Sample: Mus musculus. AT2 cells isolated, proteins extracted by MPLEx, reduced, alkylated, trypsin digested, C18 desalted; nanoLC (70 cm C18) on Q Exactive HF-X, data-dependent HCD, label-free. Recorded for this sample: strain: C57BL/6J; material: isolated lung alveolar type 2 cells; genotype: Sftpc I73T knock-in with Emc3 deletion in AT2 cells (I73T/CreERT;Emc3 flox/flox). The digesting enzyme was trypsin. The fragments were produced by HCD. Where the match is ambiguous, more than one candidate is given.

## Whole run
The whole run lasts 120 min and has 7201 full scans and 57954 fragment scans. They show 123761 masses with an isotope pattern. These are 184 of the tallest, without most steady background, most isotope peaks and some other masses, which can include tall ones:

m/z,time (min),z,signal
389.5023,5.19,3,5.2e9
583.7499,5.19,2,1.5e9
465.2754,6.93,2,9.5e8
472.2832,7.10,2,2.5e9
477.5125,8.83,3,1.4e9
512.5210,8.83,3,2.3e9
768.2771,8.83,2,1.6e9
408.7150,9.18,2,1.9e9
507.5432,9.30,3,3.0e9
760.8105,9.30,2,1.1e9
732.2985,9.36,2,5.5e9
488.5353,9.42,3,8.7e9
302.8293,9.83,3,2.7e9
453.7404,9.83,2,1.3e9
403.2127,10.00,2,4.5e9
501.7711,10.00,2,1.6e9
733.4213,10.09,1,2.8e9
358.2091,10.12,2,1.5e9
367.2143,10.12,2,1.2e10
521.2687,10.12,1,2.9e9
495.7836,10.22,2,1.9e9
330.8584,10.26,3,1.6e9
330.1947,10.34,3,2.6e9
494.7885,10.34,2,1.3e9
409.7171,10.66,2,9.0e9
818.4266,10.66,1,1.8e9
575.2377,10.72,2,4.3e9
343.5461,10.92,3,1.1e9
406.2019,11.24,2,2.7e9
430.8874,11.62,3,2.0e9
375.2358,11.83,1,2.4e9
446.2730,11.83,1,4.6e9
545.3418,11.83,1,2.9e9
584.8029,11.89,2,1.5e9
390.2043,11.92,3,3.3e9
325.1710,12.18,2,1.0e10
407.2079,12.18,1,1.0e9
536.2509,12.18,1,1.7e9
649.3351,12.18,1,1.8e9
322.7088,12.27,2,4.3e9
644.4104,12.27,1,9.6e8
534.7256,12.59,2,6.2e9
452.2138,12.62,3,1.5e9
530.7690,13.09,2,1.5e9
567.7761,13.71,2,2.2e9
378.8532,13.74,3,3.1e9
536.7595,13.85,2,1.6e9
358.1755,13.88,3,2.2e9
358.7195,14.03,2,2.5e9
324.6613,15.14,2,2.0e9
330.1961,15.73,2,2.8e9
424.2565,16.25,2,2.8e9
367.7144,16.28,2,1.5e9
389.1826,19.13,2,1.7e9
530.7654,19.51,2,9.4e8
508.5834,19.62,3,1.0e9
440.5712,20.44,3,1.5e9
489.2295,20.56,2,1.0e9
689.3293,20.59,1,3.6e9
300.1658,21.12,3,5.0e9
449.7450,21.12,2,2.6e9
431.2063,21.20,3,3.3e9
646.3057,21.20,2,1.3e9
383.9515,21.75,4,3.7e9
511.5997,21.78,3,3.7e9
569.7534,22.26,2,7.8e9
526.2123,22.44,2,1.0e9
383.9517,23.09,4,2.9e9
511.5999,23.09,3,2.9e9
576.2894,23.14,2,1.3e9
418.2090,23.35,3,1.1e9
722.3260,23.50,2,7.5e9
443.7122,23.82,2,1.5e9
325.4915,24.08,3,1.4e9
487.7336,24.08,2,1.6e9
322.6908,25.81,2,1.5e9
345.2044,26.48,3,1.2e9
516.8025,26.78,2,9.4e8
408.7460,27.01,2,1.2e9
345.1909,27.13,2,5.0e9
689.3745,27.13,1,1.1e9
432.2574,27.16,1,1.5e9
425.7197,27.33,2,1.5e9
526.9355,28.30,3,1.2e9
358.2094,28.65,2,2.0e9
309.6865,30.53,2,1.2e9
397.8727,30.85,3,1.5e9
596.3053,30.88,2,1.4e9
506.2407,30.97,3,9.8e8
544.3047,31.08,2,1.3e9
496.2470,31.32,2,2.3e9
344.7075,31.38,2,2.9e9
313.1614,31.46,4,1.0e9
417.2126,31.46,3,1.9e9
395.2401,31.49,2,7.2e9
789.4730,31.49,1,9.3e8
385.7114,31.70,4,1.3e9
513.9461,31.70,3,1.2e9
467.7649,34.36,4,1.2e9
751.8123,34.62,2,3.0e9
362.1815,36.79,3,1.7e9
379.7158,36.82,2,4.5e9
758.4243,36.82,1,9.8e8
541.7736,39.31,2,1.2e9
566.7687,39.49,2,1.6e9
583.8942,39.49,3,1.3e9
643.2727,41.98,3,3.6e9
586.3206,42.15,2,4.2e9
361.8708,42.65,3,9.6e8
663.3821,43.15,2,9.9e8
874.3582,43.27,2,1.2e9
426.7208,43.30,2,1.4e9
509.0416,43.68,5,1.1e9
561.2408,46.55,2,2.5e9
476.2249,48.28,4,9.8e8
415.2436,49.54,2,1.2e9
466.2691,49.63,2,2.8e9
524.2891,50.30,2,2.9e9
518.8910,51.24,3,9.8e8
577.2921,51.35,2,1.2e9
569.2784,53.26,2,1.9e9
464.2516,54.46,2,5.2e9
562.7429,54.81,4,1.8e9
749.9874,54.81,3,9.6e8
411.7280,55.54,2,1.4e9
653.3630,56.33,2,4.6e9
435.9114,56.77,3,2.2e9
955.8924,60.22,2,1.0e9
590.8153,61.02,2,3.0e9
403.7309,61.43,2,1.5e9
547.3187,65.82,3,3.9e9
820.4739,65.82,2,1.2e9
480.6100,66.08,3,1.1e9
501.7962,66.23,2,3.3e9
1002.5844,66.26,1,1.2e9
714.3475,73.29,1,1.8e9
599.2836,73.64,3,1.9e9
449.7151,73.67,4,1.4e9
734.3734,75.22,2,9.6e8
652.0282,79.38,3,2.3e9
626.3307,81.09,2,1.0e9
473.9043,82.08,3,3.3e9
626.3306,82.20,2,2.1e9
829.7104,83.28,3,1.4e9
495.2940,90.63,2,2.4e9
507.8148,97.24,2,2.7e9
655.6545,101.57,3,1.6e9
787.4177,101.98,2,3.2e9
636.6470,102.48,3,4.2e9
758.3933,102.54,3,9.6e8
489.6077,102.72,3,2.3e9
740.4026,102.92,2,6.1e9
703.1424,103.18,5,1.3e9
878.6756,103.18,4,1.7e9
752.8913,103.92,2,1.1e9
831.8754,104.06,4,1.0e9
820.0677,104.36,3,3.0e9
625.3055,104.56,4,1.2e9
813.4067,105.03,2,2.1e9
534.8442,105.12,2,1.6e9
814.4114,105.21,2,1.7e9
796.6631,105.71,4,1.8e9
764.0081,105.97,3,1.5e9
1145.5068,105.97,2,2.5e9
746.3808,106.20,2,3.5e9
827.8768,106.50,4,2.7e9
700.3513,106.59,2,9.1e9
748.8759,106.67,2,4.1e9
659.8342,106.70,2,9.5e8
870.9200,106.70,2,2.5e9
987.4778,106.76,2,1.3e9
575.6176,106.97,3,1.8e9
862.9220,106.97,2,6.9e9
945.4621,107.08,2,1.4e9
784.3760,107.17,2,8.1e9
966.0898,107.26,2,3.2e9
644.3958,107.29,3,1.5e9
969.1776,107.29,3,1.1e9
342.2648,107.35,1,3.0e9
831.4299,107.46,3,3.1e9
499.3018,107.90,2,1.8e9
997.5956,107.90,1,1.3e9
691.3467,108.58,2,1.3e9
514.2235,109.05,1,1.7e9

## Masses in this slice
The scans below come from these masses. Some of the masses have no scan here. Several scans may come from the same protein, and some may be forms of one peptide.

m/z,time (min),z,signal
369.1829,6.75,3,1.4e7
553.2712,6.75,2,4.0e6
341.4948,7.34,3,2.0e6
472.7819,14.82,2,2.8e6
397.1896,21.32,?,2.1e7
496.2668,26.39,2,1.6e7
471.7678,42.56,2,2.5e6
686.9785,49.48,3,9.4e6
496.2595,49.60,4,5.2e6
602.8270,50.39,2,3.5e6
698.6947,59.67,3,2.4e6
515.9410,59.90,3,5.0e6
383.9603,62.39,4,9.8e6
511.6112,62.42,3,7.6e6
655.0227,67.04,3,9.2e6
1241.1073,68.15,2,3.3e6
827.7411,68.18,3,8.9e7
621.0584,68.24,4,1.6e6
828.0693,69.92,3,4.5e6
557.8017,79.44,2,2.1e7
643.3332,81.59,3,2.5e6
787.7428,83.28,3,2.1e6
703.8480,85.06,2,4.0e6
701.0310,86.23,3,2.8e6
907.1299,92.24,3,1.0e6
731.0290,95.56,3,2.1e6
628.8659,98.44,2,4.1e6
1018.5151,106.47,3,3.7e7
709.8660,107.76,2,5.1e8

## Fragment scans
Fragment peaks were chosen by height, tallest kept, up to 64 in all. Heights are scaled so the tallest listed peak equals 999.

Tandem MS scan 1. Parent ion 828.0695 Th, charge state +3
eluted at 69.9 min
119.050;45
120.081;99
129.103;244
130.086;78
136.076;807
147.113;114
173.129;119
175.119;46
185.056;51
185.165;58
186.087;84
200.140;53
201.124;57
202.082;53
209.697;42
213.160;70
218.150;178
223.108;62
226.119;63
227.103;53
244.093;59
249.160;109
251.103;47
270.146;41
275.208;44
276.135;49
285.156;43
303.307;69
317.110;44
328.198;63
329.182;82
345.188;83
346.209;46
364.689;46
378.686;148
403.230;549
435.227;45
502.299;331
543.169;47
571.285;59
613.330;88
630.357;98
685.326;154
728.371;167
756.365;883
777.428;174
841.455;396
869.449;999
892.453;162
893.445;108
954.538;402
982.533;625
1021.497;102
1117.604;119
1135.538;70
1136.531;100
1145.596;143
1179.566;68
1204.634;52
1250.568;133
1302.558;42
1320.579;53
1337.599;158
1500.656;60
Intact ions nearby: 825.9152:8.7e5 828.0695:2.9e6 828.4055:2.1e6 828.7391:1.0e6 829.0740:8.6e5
Marked peaks:
- y1 +K, 147.113
- y2 +A, 218.150
- y3 +Q, 346.209
- y4 +G, 403.230
- y5 +V, 502.299
- y6 +Q, 630.357
- y7 +F, 777.428
- y8 +D, 892.453
- y9 +E, 1021.497
- y10 +N(+0.98), 1136.531
- y11 +N, 1250.568
- y12 +S, 1337.599
- y13 +Y, 1500.656
- b3 +TSR, 345.188
- b5 +PE, 571.285
- b6 +N, 685.326
- b7 +A, 756.365
- b7(2+), 378.686
- b8 +I, 869.449
- b8(2+), 435.227
- b9 +I, 982.533
- b10 +Y, 1145.596
- y1-H2O, 129.103
- y1-NH3, 130.086
- y2-H2O, 200.140
- y2-NH3, 201.124
- y3-H2O, 328.198
- y3-NH3, 329.182
- y6-NH3, 613.330
- y12-NH3, 1320.579
- a7, 728.371
- a8, 841.455
- a9, 954.538
- a10, 1117.604
- int(NA), 186.087
- int(SN), 202.082
- int(YS-CO), 223.108
- int(PE), 227.103
- int(EN), 244.093
- int(YS), 251.103
- int(FQ), 276.135
- int(QVG), 285.156
- int(SNN(+0.98)), 317.110
- Imm-F, 120.081
- Imm-Y, 136.076
Candidate: TSRPENAIIYSNN(+0.98)EDFQVGQAK - tentative; alternatively TSRPENAIIYSN(+0.98)NEDFQVGQAK - tentative
Positional isomers that this scan does not fully resolve.
Protein: Transketolase (Tkt, P40142)

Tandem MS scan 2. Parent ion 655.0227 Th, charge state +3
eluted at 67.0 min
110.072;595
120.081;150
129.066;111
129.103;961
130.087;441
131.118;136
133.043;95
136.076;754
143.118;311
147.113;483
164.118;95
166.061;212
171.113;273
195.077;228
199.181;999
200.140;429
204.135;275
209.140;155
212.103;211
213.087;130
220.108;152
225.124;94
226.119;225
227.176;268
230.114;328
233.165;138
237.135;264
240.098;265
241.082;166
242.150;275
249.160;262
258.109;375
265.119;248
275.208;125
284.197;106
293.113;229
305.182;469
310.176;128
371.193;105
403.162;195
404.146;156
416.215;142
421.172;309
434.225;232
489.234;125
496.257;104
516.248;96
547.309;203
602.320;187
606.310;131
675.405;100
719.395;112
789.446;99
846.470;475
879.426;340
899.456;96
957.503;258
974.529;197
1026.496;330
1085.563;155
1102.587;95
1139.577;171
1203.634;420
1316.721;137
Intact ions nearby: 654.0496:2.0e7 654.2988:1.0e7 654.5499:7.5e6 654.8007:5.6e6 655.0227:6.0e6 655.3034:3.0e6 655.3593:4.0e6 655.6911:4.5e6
Marked peaks:
- y1 +K, 147.113
- y2 +G, 204.135
- y3 +T, 305.182
- y4 +E, 434.225
- y5 +L, 547.309
- y6 +K, 675.405
- y7 +N, 789.446
- y8 +G, 846.470
- y9 +Q, 974.529
- y10 +Q, 1102.587
- y11 +T, 1203.634
- y11(2+), 602.320
- y12 +I, 1316.721
- b2 +IL, 227.176
- y1-H2O, 129.103
- y1-NH3, 130.087
- y4-H2O, 416.215
- y9-NH3, 957.503
- y10-NH3, 1085.563
- a2, 199.181
- int(LQE), 371.193
- int(QEY-H2O), 403.162
- int(QEY), 421.172
- Imm-Y, 136.076
Candidate: ILQEYITQQGNKLETGK - firm
Protein: AP-1 complex subunit mu-2 (Ap1m2, Q9WVP1)

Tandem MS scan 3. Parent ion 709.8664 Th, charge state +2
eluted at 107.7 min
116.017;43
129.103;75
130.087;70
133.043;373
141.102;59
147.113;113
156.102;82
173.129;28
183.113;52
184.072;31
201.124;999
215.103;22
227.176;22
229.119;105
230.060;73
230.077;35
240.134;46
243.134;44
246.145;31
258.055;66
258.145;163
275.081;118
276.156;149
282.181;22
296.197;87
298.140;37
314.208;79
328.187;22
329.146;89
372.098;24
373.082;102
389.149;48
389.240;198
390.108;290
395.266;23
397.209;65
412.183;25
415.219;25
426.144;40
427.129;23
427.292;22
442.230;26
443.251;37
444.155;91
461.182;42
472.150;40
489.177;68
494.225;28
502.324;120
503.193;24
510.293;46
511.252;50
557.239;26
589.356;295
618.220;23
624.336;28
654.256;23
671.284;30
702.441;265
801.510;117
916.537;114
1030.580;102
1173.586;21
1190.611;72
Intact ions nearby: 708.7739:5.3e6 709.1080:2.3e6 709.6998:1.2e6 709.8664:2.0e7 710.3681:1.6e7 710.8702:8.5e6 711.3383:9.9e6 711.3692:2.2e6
Marked peaks:
- y1 +K, 147.113
- y2 +E, 276.156
- y3 +L, 389.240
- y4 +L, 502.324
- y5 +S, 589.356
- y6 +L, 702.441
- y7 +V, 801.510
- y8 +D, 916.537
- y9 +N, 1030.580
- y10 +C(+57.02), 1190.611
- b2 +DI, 229.119
- b3 +C(+57.02), 389.149
- b4 +N, 503.193
- b5 +D, 618.220
- y1-H2O, 129.103
- y1-NH3, 130.087
- y2-H2O, 258.145
- y10-NH3, 1173.586
- a2, 201.124
- int(DV), 215.103
- int(LL), 227.176
- int(ND), 230.077
- int(LE), 243.134
- int(C(+57.02)N), 275.081
- int(LSL-H2O), 296.197
- int(LSL), 314.208
- int(DVL), 328.187
- int(NDV), 329.146
- int(C(+57.02)ND), 390.108
- int(DVLS), 415.219
- int(LSLL), 427.292
- int(NDVL), 442.230
- int(SLLE), 443.251
- int(C(+57.02)NDV), 489.177
- Imm-C(cam), 133.043
Candidate: DIC(+57.02)NDVLSLLEK - firm
Protein: 14-3-3 protein zeta/delta (Ywhaz, P63101)

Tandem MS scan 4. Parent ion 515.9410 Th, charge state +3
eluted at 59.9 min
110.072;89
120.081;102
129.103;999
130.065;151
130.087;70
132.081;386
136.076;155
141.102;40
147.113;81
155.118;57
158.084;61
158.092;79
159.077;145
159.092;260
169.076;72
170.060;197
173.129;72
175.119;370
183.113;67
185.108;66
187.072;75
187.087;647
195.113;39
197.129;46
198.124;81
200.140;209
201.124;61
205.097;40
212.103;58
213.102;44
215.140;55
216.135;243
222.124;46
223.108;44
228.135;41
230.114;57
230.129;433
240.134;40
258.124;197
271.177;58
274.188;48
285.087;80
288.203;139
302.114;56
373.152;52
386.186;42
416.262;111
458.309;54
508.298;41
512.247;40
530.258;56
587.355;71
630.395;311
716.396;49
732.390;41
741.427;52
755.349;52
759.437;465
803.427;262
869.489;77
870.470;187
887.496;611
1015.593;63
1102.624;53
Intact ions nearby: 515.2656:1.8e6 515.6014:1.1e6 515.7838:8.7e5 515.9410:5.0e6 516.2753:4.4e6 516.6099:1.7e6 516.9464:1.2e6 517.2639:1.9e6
Marked peaks:
- y1 +R, 175.119
- y2 +L, 288.203
- y3 +Q, 416.262
- y5 +LT, 630.395
- y6 +E, 759.437
- y7 +Q, 887.496
- y8 +K, 1015.593
- y8(2+), 508.298
- y9 +S, 1102.624
- b2 +AW, 258.124
- b3 +D, 373.152
- y1-NH3, 158.092
- y2-NH3, 271.177
- y6-H2O, 741.427
- y7-H2O, 869.489
- y7-NH3, 870.470
- a2, 230.129
- Imm-W, 159.092
Candidate: AWDASKQELTQLR - firm
Protein: Coiled-coil domain containing 170 (Ccdc170, D3YXL0)

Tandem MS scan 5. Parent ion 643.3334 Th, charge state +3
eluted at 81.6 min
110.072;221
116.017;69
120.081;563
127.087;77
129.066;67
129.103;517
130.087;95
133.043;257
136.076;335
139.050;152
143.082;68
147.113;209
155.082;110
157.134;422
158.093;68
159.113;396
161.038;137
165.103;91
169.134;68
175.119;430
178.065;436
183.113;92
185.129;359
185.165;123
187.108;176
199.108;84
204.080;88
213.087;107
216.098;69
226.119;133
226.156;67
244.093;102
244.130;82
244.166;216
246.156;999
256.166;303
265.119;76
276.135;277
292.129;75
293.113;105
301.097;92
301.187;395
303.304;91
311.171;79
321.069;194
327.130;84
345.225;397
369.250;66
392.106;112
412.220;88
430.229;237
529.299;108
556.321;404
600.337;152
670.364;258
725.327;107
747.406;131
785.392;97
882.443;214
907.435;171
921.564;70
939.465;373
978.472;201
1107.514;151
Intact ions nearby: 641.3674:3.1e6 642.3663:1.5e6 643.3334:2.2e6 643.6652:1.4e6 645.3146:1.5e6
Marked peaks:
- y1 +R, 175.119
- y2 +A, 246.156
- y3 +V, 345.225
- y5 +PN, 556.321
- y6 +N, 670.364
- y7 +D, 785.392
- y8 +P, 882.443
- y9 +G, 939.465
- b2 +AL, 185.129
- b3 +A, 256.166
- b4 +I, 369.250
- y1-NH3, 158.093
- a2, 157.134
- int(PNV), 311.171
- int(PDN), 327.130
- Imm-Y, 136.076
Candidate: ALAIYESQLGPDNPNVAR - firm
Protein: Kinesin light chain 4 (Klc4, Q9DBS5)
Likely interfering peptide: C(+57.02)C(+57.02)AADDKEAC(+57.02)FAVEGPK [z=3] - y1 147.113, y2 244.166, y3 301.187, b2 321.069, b3 392.106, y4 430.229, y5 529.299, y6 600.337, y7 747.406, y8 907.435, y9 978.472, y10 1107.514

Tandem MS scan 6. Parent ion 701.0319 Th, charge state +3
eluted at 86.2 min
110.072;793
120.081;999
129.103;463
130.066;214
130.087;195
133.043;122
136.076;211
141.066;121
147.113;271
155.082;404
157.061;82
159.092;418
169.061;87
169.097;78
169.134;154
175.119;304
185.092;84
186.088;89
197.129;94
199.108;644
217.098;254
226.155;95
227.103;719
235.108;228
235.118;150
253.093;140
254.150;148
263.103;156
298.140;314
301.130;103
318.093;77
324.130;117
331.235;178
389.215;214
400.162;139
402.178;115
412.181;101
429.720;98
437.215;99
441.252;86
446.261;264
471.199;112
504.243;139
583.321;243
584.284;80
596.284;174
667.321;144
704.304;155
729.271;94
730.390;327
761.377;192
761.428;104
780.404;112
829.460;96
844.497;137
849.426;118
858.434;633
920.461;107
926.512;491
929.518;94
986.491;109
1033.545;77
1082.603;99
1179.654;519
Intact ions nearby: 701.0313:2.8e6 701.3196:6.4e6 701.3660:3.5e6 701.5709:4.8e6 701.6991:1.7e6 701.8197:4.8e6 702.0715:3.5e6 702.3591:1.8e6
Marked peaks:
- y1 +R, 175.119
- y3 +VD, 389.215
- y4 +D, 504.243
- y7 +GTV, 761.377
- y8 +P, 858.434
- y8(2+), 429.720
- y10 +GA, 986.491
- b9, 929.518
- Imm-Y, 136.076
- Imm-W, 159.092
Candidate: KYLVGAEPAWGAPGTVDVDR - good
Protein: Mitochondrial-processing peptidase subunit alpha (Pmpca, Q9DC61)
Likely interfering peptide: FDPEANSDDAC(+57.02)TYHPGVPVFHDALK [z=4] - y1 147.113, b2 263.103, y3 331.235, y4 446.261, y5 583.321, y6 730.390, y7 829.460, y8 926.512, y10 1082.603, y11 1179.654

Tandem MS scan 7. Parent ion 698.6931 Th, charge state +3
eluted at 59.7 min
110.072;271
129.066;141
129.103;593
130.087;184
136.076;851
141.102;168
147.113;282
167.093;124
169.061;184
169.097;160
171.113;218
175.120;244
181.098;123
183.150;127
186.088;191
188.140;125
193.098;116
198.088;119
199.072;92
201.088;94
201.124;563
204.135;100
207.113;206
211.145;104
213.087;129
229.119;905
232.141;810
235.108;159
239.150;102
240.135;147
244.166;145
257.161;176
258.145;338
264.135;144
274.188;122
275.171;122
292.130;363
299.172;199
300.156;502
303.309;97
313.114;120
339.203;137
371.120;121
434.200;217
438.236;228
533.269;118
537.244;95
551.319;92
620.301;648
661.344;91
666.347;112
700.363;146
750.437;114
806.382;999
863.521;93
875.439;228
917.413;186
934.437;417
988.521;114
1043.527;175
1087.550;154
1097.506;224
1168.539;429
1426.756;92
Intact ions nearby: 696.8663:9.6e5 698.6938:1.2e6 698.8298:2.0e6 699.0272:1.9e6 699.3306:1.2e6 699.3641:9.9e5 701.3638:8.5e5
Marked peaks:
- y1 +K, 147.113
- y2 +Q, 275.171
- y3 +Y, 438.236
- y4 +I, 551.319
- y5 +D, 666.347
- y8 +H(+57.02)QV, 1087.550
- b2 +LG, 171.113
- b3 +Q, 299.172
- y1-H2O, 129.103
- y1-NH3, 130.087
- y2-H2O, 257.161
- y2-NH3, 258.145
- int(PLQ), 339.203
- int(H(+57.02)QVD), 537.244
- int(PLQH(+57.02)Q), 661.344
- Imm-H, 110.072
- Imm-Y, 136.076
Candidate: LGQSDPAPLQH(+57.02)QVDIYQK - speculative
Protein: Transketolase (Tkt, P40142), if the peptide is right

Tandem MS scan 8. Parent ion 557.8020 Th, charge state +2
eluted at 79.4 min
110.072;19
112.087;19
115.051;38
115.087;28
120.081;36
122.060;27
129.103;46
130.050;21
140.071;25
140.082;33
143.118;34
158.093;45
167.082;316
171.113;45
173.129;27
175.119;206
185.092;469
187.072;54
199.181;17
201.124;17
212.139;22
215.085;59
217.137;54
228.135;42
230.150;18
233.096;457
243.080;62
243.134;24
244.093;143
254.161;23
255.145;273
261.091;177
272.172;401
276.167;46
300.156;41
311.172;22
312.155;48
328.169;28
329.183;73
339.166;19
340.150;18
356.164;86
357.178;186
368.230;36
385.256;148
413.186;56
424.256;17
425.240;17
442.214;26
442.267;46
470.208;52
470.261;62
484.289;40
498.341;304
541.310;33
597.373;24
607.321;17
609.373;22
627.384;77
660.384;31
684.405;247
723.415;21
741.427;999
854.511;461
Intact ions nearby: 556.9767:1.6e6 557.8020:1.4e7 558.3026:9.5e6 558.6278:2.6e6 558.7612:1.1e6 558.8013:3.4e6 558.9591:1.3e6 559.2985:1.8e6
Marked peaks:
- y1 +R, 175.119
- y2 +P, 272.172
- y3 +I, 385.256
- y4 +I, 498.341
- y5 +E, 627.384
- y6 +G, 684.405
- y7 +G, 741.427
- y8 +L, 854.511
- b2 +EM, 261.091
- y1-NH3, 158.093
- y2-H2O, 254.161
- y2-NH3, 255.145
- y3-NH3, 368.230
- y5-H2O, 609.373
- y7-H2O, 723.415
- b2-H2O, 243.080
- b3-H2O, 356.164
- b4-H2O, 413.186
- b5-H2O, 470.208
- a2, 233.096
- int(GG), 115.051
- int(LG-CO), 143.118
- int(LG), 171.113
- int(GE), 187.072
- int(LGG), 228.135
- int(EI), 243.134
- int(GGE), 244.093
- int(GEI), 300.156
- int(LGGE), 357.178
- Imm-R-NH3, 112.087
Candidate: EMLGGEIIPR - firm
Protein: DNA damage-binding protein 1 (Ddb1, Q3U1J4)

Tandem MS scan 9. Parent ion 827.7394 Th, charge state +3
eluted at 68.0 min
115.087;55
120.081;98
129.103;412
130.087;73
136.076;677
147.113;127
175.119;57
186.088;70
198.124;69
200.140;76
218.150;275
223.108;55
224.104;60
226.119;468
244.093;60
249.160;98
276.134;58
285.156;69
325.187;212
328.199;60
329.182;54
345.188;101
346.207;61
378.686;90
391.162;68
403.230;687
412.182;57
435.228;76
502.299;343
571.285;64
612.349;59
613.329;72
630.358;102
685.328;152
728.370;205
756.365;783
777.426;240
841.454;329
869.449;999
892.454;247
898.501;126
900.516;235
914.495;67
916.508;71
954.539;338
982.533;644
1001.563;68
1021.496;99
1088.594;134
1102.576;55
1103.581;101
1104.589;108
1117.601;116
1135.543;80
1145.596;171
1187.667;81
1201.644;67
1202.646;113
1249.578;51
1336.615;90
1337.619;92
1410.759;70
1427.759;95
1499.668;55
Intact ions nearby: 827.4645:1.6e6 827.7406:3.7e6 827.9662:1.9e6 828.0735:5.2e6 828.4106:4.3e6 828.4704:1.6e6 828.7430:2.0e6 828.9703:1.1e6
Marked peaks:
- y1 +K, 147.113
- y2 +A, 218.150
- y3 +Q, 346.207
- y4 +G, 403.230
- y5 +V, 502.299
- y6 +Q, 630.358
- y7 +F, 777.426
- y8 +D, 892.454
- y9 +E, 1021.496
- y10 +N, 1135.543
- y11 +N, 1249.578
- y12 +S, 1336.615
- y13 +Y, 1499.668
- b3 +TSR, 345.188
- b5 +PE, 571.285
- b6 +N, 685.328
- b7 +A, 756.365
- b7(2+), 378.686
- b8 +I, 869.449
- b8(2+), 435.228
- b9 +I, 982.533
- b10 +Y, 1145.596
- y1-H2O, 129.103
- y1-NH3, 130.087
- y2-H2O, 200.140
- y3-H2O, 328.199
- y3-NH3, 329.182
- y6-NH3, 613.329
- a7, 728.370
- a8, 841.454
- a9, 954.539
- a10, 1117.601
- int(NA), 186.088
- int(EN), 244.093
- int(FQ), 276.134
- int(QVG), 285.156
- int(DFQ), 391.162
- int(PENA), 412.182
- Imm-F, 120.081
- Imm-Y, 136.076
- y12+i, 1337.619
Candidate: TSRPENAIIYSNNEDFQVGQAK - firm
Protein: Transketolase (Tkt, P40142)

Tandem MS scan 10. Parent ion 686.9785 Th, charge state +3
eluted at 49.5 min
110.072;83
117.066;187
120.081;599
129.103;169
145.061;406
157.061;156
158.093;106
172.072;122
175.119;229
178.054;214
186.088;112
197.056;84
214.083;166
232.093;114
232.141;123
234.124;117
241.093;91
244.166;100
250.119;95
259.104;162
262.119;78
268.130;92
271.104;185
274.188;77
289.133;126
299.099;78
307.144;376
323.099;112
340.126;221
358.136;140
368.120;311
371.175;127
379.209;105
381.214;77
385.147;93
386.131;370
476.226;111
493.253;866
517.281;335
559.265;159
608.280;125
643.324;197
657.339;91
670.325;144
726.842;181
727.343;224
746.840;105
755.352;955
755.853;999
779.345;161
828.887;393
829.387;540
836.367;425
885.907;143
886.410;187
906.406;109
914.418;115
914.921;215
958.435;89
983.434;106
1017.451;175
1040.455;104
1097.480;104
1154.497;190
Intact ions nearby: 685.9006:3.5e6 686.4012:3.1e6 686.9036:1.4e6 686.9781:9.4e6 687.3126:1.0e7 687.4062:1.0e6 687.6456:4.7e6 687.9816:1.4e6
Marked peaks: -
Candidate: unidentified

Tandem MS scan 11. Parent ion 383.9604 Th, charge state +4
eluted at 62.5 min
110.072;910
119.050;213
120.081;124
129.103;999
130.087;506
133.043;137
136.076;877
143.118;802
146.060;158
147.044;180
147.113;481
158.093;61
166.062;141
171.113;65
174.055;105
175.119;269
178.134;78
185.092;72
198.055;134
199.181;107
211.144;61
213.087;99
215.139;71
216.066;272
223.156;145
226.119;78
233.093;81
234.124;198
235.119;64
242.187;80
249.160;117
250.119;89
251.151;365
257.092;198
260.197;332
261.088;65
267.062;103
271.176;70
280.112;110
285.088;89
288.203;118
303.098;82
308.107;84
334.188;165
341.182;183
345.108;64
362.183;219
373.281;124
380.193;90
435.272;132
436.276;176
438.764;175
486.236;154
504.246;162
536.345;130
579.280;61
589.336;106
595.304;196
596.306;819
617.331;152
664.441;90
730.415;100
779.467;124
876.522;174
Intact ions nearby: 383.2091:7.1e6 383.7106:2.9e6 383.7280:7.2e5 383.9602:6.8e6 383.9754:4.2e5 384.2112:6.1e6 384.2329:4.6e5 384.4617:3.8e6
Marked peaks:
- y1 +K, 147.113
- y2 +L, 260.197
- y3 +I, 373.281
- y4 +Y, 536.345
- y5 +K, 664.441
- y6 +D, 779.467
- y7 +P, 876.522
- y7(2+), 438.764
- y1-H2O, 129.103
- y1-NH3, 130.087
- y2-H2O, 242.187
- b2-NH3, 261.088
- a2, 250.119
- int(PDK), 341.182
- int(ELH-H2O), 362.183
- int(ELH), 380.193
- int(PDKY), 504.246
- int(PDKYI), 617.331
- int(PDKYIL), 730.415
- Imm-H, 110.072
- Imm-Y, 136.076
Candidate: NYELHPDKYILK - firm
Protein: Cathepsin D (Ctsd, P18242)

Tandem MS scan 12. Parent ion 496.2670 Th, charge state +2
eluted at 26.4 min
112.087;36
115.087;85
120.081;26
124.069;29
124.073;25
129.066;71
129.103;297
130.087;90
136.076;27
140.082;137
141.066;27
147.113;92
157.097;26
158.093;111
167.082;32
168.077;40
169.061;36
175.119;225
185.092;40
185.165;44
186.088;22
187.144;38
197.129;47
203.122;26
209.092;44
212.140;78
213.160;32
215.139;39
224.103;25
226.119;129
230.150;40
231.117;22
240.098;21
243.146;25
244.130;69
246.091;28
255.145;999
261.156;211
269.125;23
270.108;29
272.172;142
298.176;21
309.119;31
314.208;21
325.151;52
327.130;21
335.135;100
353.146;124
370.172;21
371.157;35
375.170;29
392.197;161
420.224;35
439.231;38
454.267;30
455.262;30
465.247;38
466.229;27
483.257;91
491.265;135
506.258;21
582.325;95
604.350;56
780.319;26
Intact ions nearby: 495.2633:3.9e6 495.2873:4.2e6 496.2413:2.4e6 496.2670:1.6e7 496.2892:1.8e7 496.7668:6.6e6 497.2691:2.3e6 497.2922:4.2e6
Marked peaks:
- y1 +K, 147.113
- y2 +N, 261.156
- y3 +M, 392.197
- y4 +V, 491.265
- y5 +L, 604.350
- b2 +QG, 186.088
- y1-H2O, 129.103
- y1-NH3, 130.087
- y2-H2O, 243.146
- y2-NH3, 244.130
- y3-NH3, 375.170
- b2-H2O, 168.077
- b2-NH3, 169.061
- b3-H2O, 269.125
- b3-NH3, 270.108
- b4-H2O, 370.172
- b4-NH3, 371.157
- b5-H2O, 483.257
- b6-H2O, 582.325
- a2, 158.093
- int(TLV), 314.208
Candidate: QGTTLVMNK - firm
Protein: Glutathione synthetase (Gss, P51855)

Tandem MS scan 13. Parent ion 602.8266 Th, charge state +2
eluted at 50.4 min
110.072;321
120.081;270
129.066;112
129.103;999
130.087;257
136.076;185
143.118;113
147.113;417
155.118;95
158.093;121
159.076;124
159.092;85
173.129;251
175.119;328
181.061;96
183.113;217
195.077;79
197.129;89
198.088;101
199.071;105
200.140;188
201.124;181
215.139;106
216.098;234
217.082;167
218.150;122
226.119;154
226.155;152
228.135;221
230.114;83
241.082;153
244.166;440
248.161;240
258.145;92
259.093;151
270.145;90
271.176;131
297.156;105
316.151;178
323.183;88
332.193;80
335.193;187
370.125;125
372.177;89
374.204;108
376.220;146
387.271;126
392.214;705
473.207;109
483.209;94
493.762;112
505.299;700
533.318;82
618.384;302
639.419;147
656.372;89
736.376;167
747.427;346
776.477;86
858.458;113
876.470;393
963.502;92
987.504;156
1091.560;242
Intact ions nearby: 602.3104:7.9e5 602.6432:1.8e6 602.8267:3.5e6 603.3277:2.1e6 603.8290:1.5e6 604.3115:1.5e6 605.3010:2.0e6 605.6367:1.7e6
Marked peaks:
- y1 +K, 147.113
- y2 +T, 248.161
- y3 +S, 335.193
- y4 +G, 392.214
- y5 +L, 505.299
- y6 +I, 618.384
- y7 +E, 747.427
- y8 +E, 876.470
- y10 +SQ, 1091.560
- b2 +LS, 201.124
- y1-H2O, 129.103
- y1-NH3, 130.087
- y4-H2O, 374.204
- y8-H2O, 858.458
- y9-NH3, 987.504
- y9-H2O(2+), 493.762
- b2-H2O, 183.113
- a2, 173.129
- int(LGS), 258.145
- int(EEI), 372.177
Candidate: LSQEEILGSTK - firm
Protein: Kinesin light chain 4 (Klc4, Q9DBS5)

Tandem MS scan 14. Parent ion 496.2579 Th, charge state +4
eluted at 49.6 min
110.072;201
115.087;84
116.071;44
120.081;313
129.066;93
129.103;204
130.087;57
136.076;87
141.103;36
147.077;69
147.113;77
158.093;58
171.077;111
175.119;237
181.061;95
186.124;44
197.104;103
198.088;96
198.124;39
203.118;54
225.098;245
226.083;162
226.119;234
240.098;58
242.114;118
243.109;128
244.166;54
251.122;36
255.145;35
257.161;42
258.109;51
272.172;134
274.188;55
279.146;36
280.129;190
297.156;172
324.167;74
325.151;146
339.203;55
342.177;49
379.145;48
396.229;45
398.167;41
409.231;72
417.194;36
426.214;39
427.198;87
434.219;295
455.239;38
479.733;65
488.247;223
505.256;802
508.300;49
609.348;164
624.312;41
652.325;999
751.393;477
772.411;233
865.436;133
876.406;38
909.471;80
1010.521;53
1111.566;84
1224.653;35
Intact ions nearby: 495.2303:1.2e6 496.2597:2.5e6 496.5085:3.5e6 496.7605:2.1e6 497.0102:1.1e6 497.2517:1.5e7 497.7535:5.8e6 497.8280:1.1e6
Marked peaks: -
Candidate: no confident match
Part of the spectrum fits: QNVFAC(+57.02)VR [z=2] - y1 175.119, b2 243.109, y2 274.188, b3 342.177, y3 434.219, y4 505.256, y5 652.325, y6 751.393, y7 865.436

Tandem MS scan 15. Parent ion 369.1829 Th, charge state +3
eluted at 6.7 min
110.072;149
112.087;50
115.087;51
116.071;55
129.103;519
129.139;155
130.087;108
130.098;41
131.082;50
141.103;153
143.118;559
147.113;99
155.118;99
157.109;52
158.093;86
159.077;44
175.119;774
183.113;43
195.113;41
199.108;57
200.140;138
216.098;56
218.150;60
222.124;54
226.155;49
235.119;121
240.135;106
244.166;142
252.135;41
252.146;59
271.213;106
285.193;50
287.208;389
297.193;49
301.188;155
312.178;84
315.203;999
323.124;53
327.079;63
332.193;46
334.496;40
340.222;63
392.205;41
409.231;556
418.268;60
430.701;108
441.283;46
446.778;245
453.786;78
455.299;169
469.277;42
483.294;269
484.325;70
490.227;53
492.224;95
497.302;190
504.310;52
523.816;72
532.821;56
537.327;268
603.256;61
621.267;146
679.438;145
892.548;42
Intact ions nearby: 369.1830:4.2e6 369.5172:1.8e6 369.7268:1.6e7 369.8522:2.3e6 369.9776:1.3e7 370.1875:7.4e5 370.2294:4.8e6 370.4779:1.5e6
Marked peaks:
- y1 +K, 147.113
- y2 +A, 218.150
- y3 +N, 332.193
- y4 +C(+57.02), 492.224
- y5 +E, 621.267
- y1-H2O, 129.103
- y1-NH3, 130.087
- y5-H2O, 603.256
- y7-H2O(2+), 430.701
- a2, 200.140
Candidate: NIEKEC(+57.02)NAK - good
Protein: Splicing factor 1 (Sf1, Q64213)

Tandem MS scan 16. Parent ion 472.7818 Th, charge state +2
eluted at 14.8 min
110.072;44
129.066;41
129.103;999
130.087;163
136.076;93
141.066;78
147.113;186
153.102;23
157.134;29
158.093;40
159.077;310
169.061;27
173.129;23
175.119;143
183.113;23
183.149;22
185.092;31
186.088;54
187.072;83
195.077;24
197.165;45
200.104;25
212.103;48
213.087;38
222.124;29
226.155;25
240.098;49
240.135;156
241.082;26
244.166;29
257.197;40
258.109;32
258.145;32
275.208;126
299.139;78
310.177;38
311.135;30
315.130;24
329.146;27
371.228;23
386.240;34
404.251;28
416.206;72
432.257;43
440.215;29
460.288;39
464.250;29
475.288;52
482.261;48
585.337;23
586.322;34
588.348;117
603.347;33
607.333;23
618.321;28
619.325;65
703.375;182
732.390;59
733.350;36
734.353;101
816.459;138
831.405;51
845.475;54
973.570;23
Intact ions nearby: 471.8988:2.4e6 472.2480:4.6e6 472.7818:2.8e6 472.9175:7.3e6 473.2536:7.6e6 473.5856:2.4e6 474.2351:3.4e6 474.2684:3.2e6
Marked peaks:
- y1 +R, 175.119
- y4 +TIA, 460.288
- y5 +Q, 588.348
- y6 +D, 703.375
- y7 +L, 816.459
- b5, 586.322
- y1-NH3, 158.093
Candidate: KLDQTIAR - good
Protein: SWI/SNF-related matrix-associated actin-dependent regulator of chromatin subfamily D member 2 (Smarcd2, Q99JR8)
Likely interfering peptide: DAQEKLEQAEKK [z=3] - y1 147.113, b2 187.072, y2 275.208, b3 315.130, y3 404.251, y4 475.288, y5 603.347, y6 732.390, y7 845.475, y8 973.570

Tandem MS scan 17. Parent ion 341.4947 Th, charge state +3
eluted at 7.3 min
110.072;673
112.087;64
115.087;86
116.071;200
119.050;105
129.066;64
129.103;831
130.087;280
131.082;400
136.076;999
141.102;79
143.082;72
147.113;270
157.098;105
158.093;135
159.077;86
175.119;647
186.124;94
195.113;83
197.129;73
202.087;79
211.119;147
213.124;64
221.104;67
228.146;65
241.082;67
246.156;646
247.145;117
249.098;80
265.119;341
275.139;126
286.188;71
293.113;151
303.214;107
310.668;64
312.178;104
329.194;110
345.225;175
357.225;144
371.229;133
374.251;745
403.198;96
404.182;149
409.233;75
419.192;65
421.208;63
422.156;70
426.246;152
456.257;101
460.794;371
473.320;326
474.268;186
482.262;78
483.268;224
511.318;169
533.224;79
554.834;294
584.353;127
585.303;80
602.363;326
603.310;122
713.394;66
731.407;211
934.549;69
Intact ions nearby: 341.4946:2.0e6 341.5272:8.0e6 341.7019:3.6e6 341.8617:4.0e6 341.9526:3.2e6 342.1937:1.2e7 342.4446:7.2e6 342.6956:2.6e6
Marked peaks:
- y1 +R, 175.119
- y3 +GP, 329.194
- y4 +P, 426.246
- y5 +G, 483.268
- y6(2+) +H, 310.668
- y1-NH3, 158.093
- Imm-H, 110.072
- Imm-R-NH3, 112.087
Candidate: DGTEHGPGPR - firm
Protein: 7SK snRNA methylphosphate capping enzyme (Mepce, Q8K3A9)
Likely interfering peptide: KYEEVARK [z=3] - y1 147.113, y2 303.214, y3 374.251, b3 421.208, y4 473.320, y5 602.363, y6 731.407

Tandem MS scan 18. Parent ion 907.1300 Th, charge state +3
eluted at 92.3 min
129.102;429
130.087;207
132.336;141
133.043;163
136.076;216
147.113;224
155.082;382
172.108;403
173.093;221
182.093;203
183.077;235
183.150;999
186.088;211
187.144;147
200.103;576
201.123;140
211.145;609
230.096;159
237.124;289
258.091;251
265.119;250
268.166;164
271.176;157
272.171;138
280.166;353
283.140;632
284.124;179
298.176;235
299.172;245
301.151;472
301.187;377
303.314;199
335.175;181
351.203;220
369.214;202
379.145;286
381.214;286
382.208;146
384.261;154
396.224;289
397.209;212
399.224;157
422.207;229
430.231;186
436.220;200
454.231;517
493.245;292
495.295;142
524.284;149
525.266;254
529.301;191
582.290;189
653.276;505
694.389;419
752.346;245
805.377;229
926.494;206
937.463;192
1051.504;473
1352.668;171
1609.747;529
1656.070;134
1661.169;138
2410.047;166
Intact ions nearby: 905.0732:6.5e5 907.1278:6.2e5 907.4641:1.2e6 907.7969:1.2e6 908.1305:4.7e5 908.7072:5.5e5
Marked peaks:
- y1 +K, 147.113
- y3 +GM, 335.175
- y4 +S, 422.207
- y5 +A, 493.245
- y6 +C(+57.02), 653.276
- y7 +V, 752.346
- y8 +K(+57.02), 937.463
- y9 +N, 1051.504
- y12 +TTV, 1352.668
- y14 +PC(+57.02), 1609.747
- y14(2+), 805.377
- b2 +QA, 200.103
- b3 +T, 301.151
- y1-H2O, 129.102
- y1-NH3, 130.087
- b2-H2O, 182.093
- b2-NH3, 183.077
- b3-H2O, 283.140
- b3-NH3, 284.124
- b4-H2O, 396.224
- b4-NH3, 397.209
- b5-NH3, 454.231
- b6-H2O, 524.284
- b6-NH3, 525.266
- b7-NH3, 582.290
- b8-H2O, 694.389
- a2, 172.108
- int(AT-H2O), 155.082
- int(AT), 173.093
- int(LP-CO), 183.150
- int(GAG), 186.088
- int(IS), 201.123
- int(LP), 211.145
- int(PC(+57.02)-CO), 230.096
- int(PC(+57.02)), 258.091
- int(GLP), 268.166
- int(PIS-H2O), 280.166
- int(PIS), 298.176
- int(LGAG), 299.172
- int(PIST), 399.224
- Imm-C(cam), 133.043
Candidate: QATLGAGLPISTPC(+57.02)TTVNK(+57.02)VC(+57.02)ASGMK - tentative
Protein: Acetyl-CoA acetyltransferase, mitochondrial (Acat1, Q8QZT1), if the peptide is right

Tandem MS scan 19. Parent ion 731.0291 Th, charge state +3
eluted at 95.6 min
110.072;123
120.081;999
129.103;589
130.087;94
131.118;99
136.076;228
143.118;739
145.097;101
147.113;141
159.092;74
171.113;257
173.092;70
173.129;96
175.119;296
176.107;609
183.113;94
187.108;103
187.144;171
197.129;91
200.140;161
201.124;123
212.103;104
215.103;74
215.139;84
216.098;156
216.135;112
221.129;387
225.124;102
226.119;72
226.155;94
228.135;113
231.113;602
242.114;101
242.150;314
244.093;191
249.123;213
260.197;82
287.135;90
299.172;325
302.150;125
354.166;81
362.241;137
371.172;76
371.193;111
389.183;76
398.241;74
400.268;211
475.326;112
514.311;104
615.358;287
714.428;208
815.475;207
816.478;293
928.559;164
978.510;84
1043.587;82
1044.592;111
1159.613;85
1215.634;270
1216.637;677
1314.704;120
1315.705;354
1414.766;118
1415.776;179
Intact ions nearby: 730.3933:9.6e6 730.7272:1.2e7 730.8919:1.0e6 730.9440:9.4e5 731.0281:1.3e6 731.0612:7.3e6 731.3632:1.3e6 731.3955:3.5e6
Marked peaks:
- y1 +K, 147.113
- y3 +SK, 362.241
- y4 +I, 475.326
- b2 +GI, 171.113
- y1-H2O, 129.103
- y1-NH3, 130.087
- b4-H2O, 389.183
- a2, 143.118
- Imm-F, 120.081
- Imm-Y, 136.076
Candidate: GIVDQSQQAYQEAFEISKK and a sodium ion in place of a proton (+21.982 Da), position not fixed by the fragments - tentative
Protein: 14-3-3 protein zeta/delta (Ywhaz, P63101), if the peptide is right

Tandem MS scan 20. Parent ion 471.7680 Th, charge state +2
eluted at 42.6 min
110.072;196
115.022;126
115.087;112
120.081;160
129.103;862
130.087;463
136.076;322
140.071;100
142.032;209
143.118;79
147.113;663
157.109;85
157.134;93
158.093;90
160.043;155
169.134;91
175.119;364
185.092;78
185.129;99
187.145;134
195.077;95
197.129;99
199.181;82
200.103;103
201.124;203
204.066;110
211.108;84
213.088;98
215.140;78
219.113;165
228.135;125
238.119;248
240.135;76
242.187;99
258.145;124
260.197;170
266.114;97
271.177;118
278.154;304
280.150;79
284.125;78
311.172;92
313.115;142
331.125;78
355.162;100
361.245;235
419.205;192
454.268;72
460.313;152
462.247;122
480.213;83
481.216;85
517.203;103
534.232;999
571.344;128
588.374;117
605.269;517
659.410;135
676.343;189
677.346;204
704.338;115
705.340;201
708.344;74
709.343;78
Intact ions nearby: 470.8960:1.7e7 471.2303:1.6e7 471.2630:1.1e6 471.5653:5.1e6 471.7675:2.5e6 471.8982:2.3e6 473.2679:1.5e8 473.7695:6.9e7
Marked peaks:
- y1 +K, 147.113
- y2 +L, 260.197
- y3 +T, 361.245
- y4 +V, 460.313
- y5 +Q, 588.374
- y6 +A, 659.410
- b2 +(-17.03)-QT, 213.088
- b3 +A, 284.125
- b4 +A, 355.162
- y1-H2O, 129.103
- y1-NH3, 130.087
- y2-H2O, 242.187
- y5-NH3, 571.344
- b2-H2O, 195.077
- b3-H2O, 266.114
- a2, 185.092
Candidate: (-17.03)-QTAAQVTLK - firm
Protein: Core histone macro-H2A.2 (Macroh2a2, Q8CCK0)
Likely interfering peptide: RFDDAVVQSDMK [z=3] - y2 278.154, b3 419.205, y4 480.213, b4 534.232, b5 605.269, b6 704.338

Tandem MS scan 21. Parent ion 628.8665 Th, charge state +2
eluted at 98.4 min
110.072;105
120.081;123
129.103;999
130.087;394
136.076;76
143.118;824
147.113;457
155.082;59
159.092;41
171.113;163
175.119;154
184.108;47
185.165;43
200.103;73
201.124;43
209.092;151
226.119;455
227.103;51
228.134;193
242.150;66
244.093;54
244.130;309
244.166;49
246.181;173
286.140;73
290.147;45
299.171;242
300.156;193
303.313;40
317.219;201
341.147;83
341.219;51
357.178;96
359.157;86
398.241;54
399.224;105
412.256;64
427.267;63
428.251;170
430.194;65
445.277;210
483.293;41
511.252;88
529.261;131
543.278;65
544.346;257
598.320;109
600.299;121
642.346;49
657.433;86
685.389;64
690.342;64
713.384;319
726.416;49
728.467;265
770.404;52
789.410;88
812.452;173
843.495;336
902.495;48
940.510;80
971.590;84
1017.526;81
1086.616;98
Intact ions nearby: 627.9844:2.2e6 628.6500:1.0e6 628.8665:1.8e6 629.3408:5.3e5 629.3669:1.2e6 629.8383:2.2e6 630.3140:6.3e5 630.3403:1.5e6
Marked peaks:
- y1 +K, 147.113
- y2 +V, 246.181
- y3 +A, 317.219
- y4 +Q, 445.277
- y5 +V, 544.346
- y6 +I, 657.433
- y7 +A, 728.467
- y8 +D, 843.495
- y9 +K, 971.590
- y10 +D, 1086.616
- b2 +GI, 171.113
- b3 +D, 286.140
- b5 +KD, 529.261
- b6 +A, 600.299
- b7 +I, 713.384
- b8 +V, 812.452
- b9 +Q, 940.510
- y1-H2O, 129.103
- y1-NH3, 130.087
- y4-H2O, 427.267
- y4-NH3, 428.251
- b5-H2O, 511.252
- a2, 143.118
- a7, 685.389
- int(QA), 200.103
- int(VQ), 228.134
- int(DK), 244.130
- int(VQA), 299.171
- int(DAI), 300.156
- int(IVQ), 341.219
- int(DKD), 359.157
- int(VQAV), 398.241
- int(DAIV), 399.224
- int(AIVQ), 412.256
- int(DKDA), 430.194
Candidate: GIDKDAIVQAVK - firm
Protein: Transketolase (Tkt, P40142)

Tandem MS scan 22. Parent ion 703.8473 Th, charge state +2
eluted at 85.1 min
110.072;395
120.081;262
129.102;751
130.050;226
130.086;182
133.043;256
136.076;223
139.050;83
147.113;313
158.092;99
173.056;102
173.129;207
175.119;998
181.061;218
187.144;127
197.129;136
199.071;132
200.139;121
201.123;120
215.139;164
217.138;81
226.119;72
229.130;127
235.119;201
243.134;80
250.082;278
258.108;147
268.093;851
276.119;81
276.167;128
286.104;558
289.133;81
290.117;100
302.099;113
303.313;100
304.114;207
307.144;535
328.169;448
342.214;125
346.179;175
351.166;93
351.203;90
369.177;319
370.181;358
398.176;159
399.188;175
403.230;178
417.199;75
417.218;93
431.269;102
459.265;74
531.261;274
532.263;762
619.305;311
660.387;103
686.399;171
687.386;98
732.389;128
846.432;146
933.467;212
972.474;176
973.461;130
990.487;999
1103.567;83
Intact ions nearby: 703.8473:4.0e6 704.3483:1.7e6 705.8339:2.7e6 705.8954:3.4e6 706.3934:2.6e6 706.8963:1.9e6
Marked peaks:
- y1 +R, 175.119
- y3 +LD, 403.230
- y5 +SE, 619.305
- y6 +L, 732.389
- y7 +N, 846.432
- y8 +S, 933.467
- y9 +G, 990.487
- y10 +L, 1103.567
- b1 +(+42.01)-S, 130.050
- b3 +SS, 304.114
- b4 +L, 417.199
- y1-NH3, 158.092
- y9-H2O, 972.474
- y9-NH3, 973.461
- b2-H2O, 199.071
- b3-H2O, 286.104
- b4-H2O, 399.188
- a3, 276.119
Candidate: (+42.01)-SSSLGSNLSELDR - firm
Protein: Paxillin (Pxn, Q8VI36)

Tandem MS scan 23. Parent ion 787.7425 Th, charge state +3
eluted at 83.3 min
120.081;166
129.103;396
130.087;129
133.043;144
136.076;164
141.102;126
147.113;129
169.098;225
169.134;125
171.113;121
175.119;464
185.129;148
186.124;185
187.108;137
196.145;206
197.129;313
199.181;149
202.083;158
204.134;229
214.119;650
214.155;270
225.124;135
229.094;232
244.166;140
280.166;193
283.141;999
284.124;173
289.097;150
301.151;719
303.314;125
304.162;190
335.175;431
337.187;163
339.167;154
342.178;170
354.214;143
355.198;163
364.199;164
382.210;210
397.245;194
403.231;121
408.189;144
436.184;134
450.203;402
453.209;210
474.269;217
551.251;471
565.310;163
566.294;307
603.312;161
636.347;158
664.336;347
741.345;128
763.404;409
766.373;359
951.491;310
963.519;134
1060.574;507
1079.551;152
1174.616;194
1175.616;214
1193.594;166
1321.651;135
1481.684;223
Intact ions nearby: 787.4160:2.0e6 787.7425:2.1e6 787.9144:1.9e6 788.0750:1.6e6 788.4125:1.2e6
Marked peaks:
- y1 +R, 175.119
- y2 +E, 304.162
- y3 +V, 403.231
- y4 +A, 474.269
- y5 +E, 603.312
- y6 +Y, 766.373
- y8 +GK, 951.491
- y9 +Q, 1079.551
- y10 +N, 1193.594
- y11 +Q, 1321.651
- y12 +C(+57.02), 1481.684
- y12(2+), 741.345
- b2-NH3, 225.124
- b3-NH3, 339.167
- b4-NH3, 453.209
- b5-H2O, 565.310
- b5-NH3, 566.294
- b6-H2O, 636.347
- a2, 214.155
- int(LNN), 342.178
- Imm-C(cam), 133.043
- Imm-Y, 136.076
Candidate: QLNNLALLC(+57.02)QNQGKYEAVER - firm
Protein: Kinesin light chain 4 (Klc4, Q9DBS5)
Likely interfering peptide: VNSVNPTVVLTDMGK [z=2] - y1 147.113, y2 204.134, b2 214.119, b3 301.151, y3 335.175, y4 450.203, y5 551.251, y6 664.336, y7 763.404, y9 963.519, y10 1060.574, y11 1174.616

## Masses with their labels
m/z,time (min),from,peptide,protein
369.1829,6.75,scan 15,NIEKEC(+57.02)NAK,Sf1
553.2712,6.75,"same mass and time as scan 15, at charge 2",NIEKEC(+57.02)NAK,Sf1
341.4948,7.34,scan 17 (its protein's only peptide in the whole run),DGTEHGPGPR,Mepce (rests on one peptide)
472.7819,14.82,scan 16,KLDQTIAR,Smarcd2
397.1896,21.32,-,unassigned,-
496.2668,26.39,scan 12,QGTTLVMNK,Gss
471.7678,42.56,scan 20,(-17.03)-QTAAQVTLK,Macroh2a2
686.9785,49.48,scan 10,unassigned,-
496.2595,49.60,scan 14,unassigned,-
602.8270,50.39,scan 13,LSQEEILGSTK,Klc4
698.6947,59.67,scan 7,LGQSDPAPLQH(+57.02)QVDIYQK (only a guess),"Tkt, if the peptide is right"
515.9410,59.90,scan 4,AWDASKQELTQLR,Ccdc170
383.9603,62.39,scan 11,NYELHPDKYILK,Ctsd
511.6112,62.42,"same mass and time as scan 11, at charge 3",NYELHPDKYILK,Ctsd
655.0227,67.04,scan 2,ILQEYITQQGNKLETGK,Ap1m2
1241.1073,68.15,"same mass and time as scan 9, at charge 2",TSRPENAIIYSNNEDFQVGQAK,Tkt
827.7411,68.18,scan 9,TSRPENAIIYSNNEDFQVGQAK,Tkt
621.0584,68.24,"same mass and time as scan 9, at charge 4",TSRPENAIIYSNNEDFQVGQAK,Tkt
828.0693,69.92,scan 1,TSRPENAIIYSNN(+0.98)EDFQVGQAK (site uncertain),Tkt
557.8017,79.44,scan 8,EMLGGEIIPR,Ddb1
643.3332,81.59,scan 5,ALAIYESQLGPDNPNVAR,Klc4
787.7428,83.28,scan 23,QLNNLALLC(+57.02)QNQGKYEAVER,Klc4
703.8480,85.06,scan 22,(+42.01)-SSSLGSNLSELDR,Pxn
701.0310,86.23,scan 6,KYLVGAEPAWGAPGTVDVDR,Pmpca
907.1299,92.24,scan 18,QATLGAGLPISTPC(+57.02)TTVNK(+57.02)VC(+57.02)ASGMK (only a guess),"Acat1, if the peptide is right"
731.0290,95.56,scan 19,GIVDQSQQAYQEAFEISKK with a sodium ion in place of a proton (+21.982 Da); the site is not settled (only a guess),"Ywhaz, if the peptide is right"
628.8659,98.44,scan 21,GIDKDAIVQAVK,Tkt
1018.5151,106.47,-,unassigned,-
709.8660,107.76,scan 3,DIC(+57.02)NDVLSLLEK,Ywhaz

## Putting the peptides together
- Scans 1, 9 and 21: 2 peptides of Transketolase (Tkt, P40142). These scans cover residues 472-493 and 606-617 of its 623 residues. Scan 7 may belong here too.
- Scans 5, 13 and 23: 3 peptides of Kinesin light chain 4 (Klc4, Q9DBS5). These scans cover residues 17-27, 339-358 and 363-380 of its 619 residues.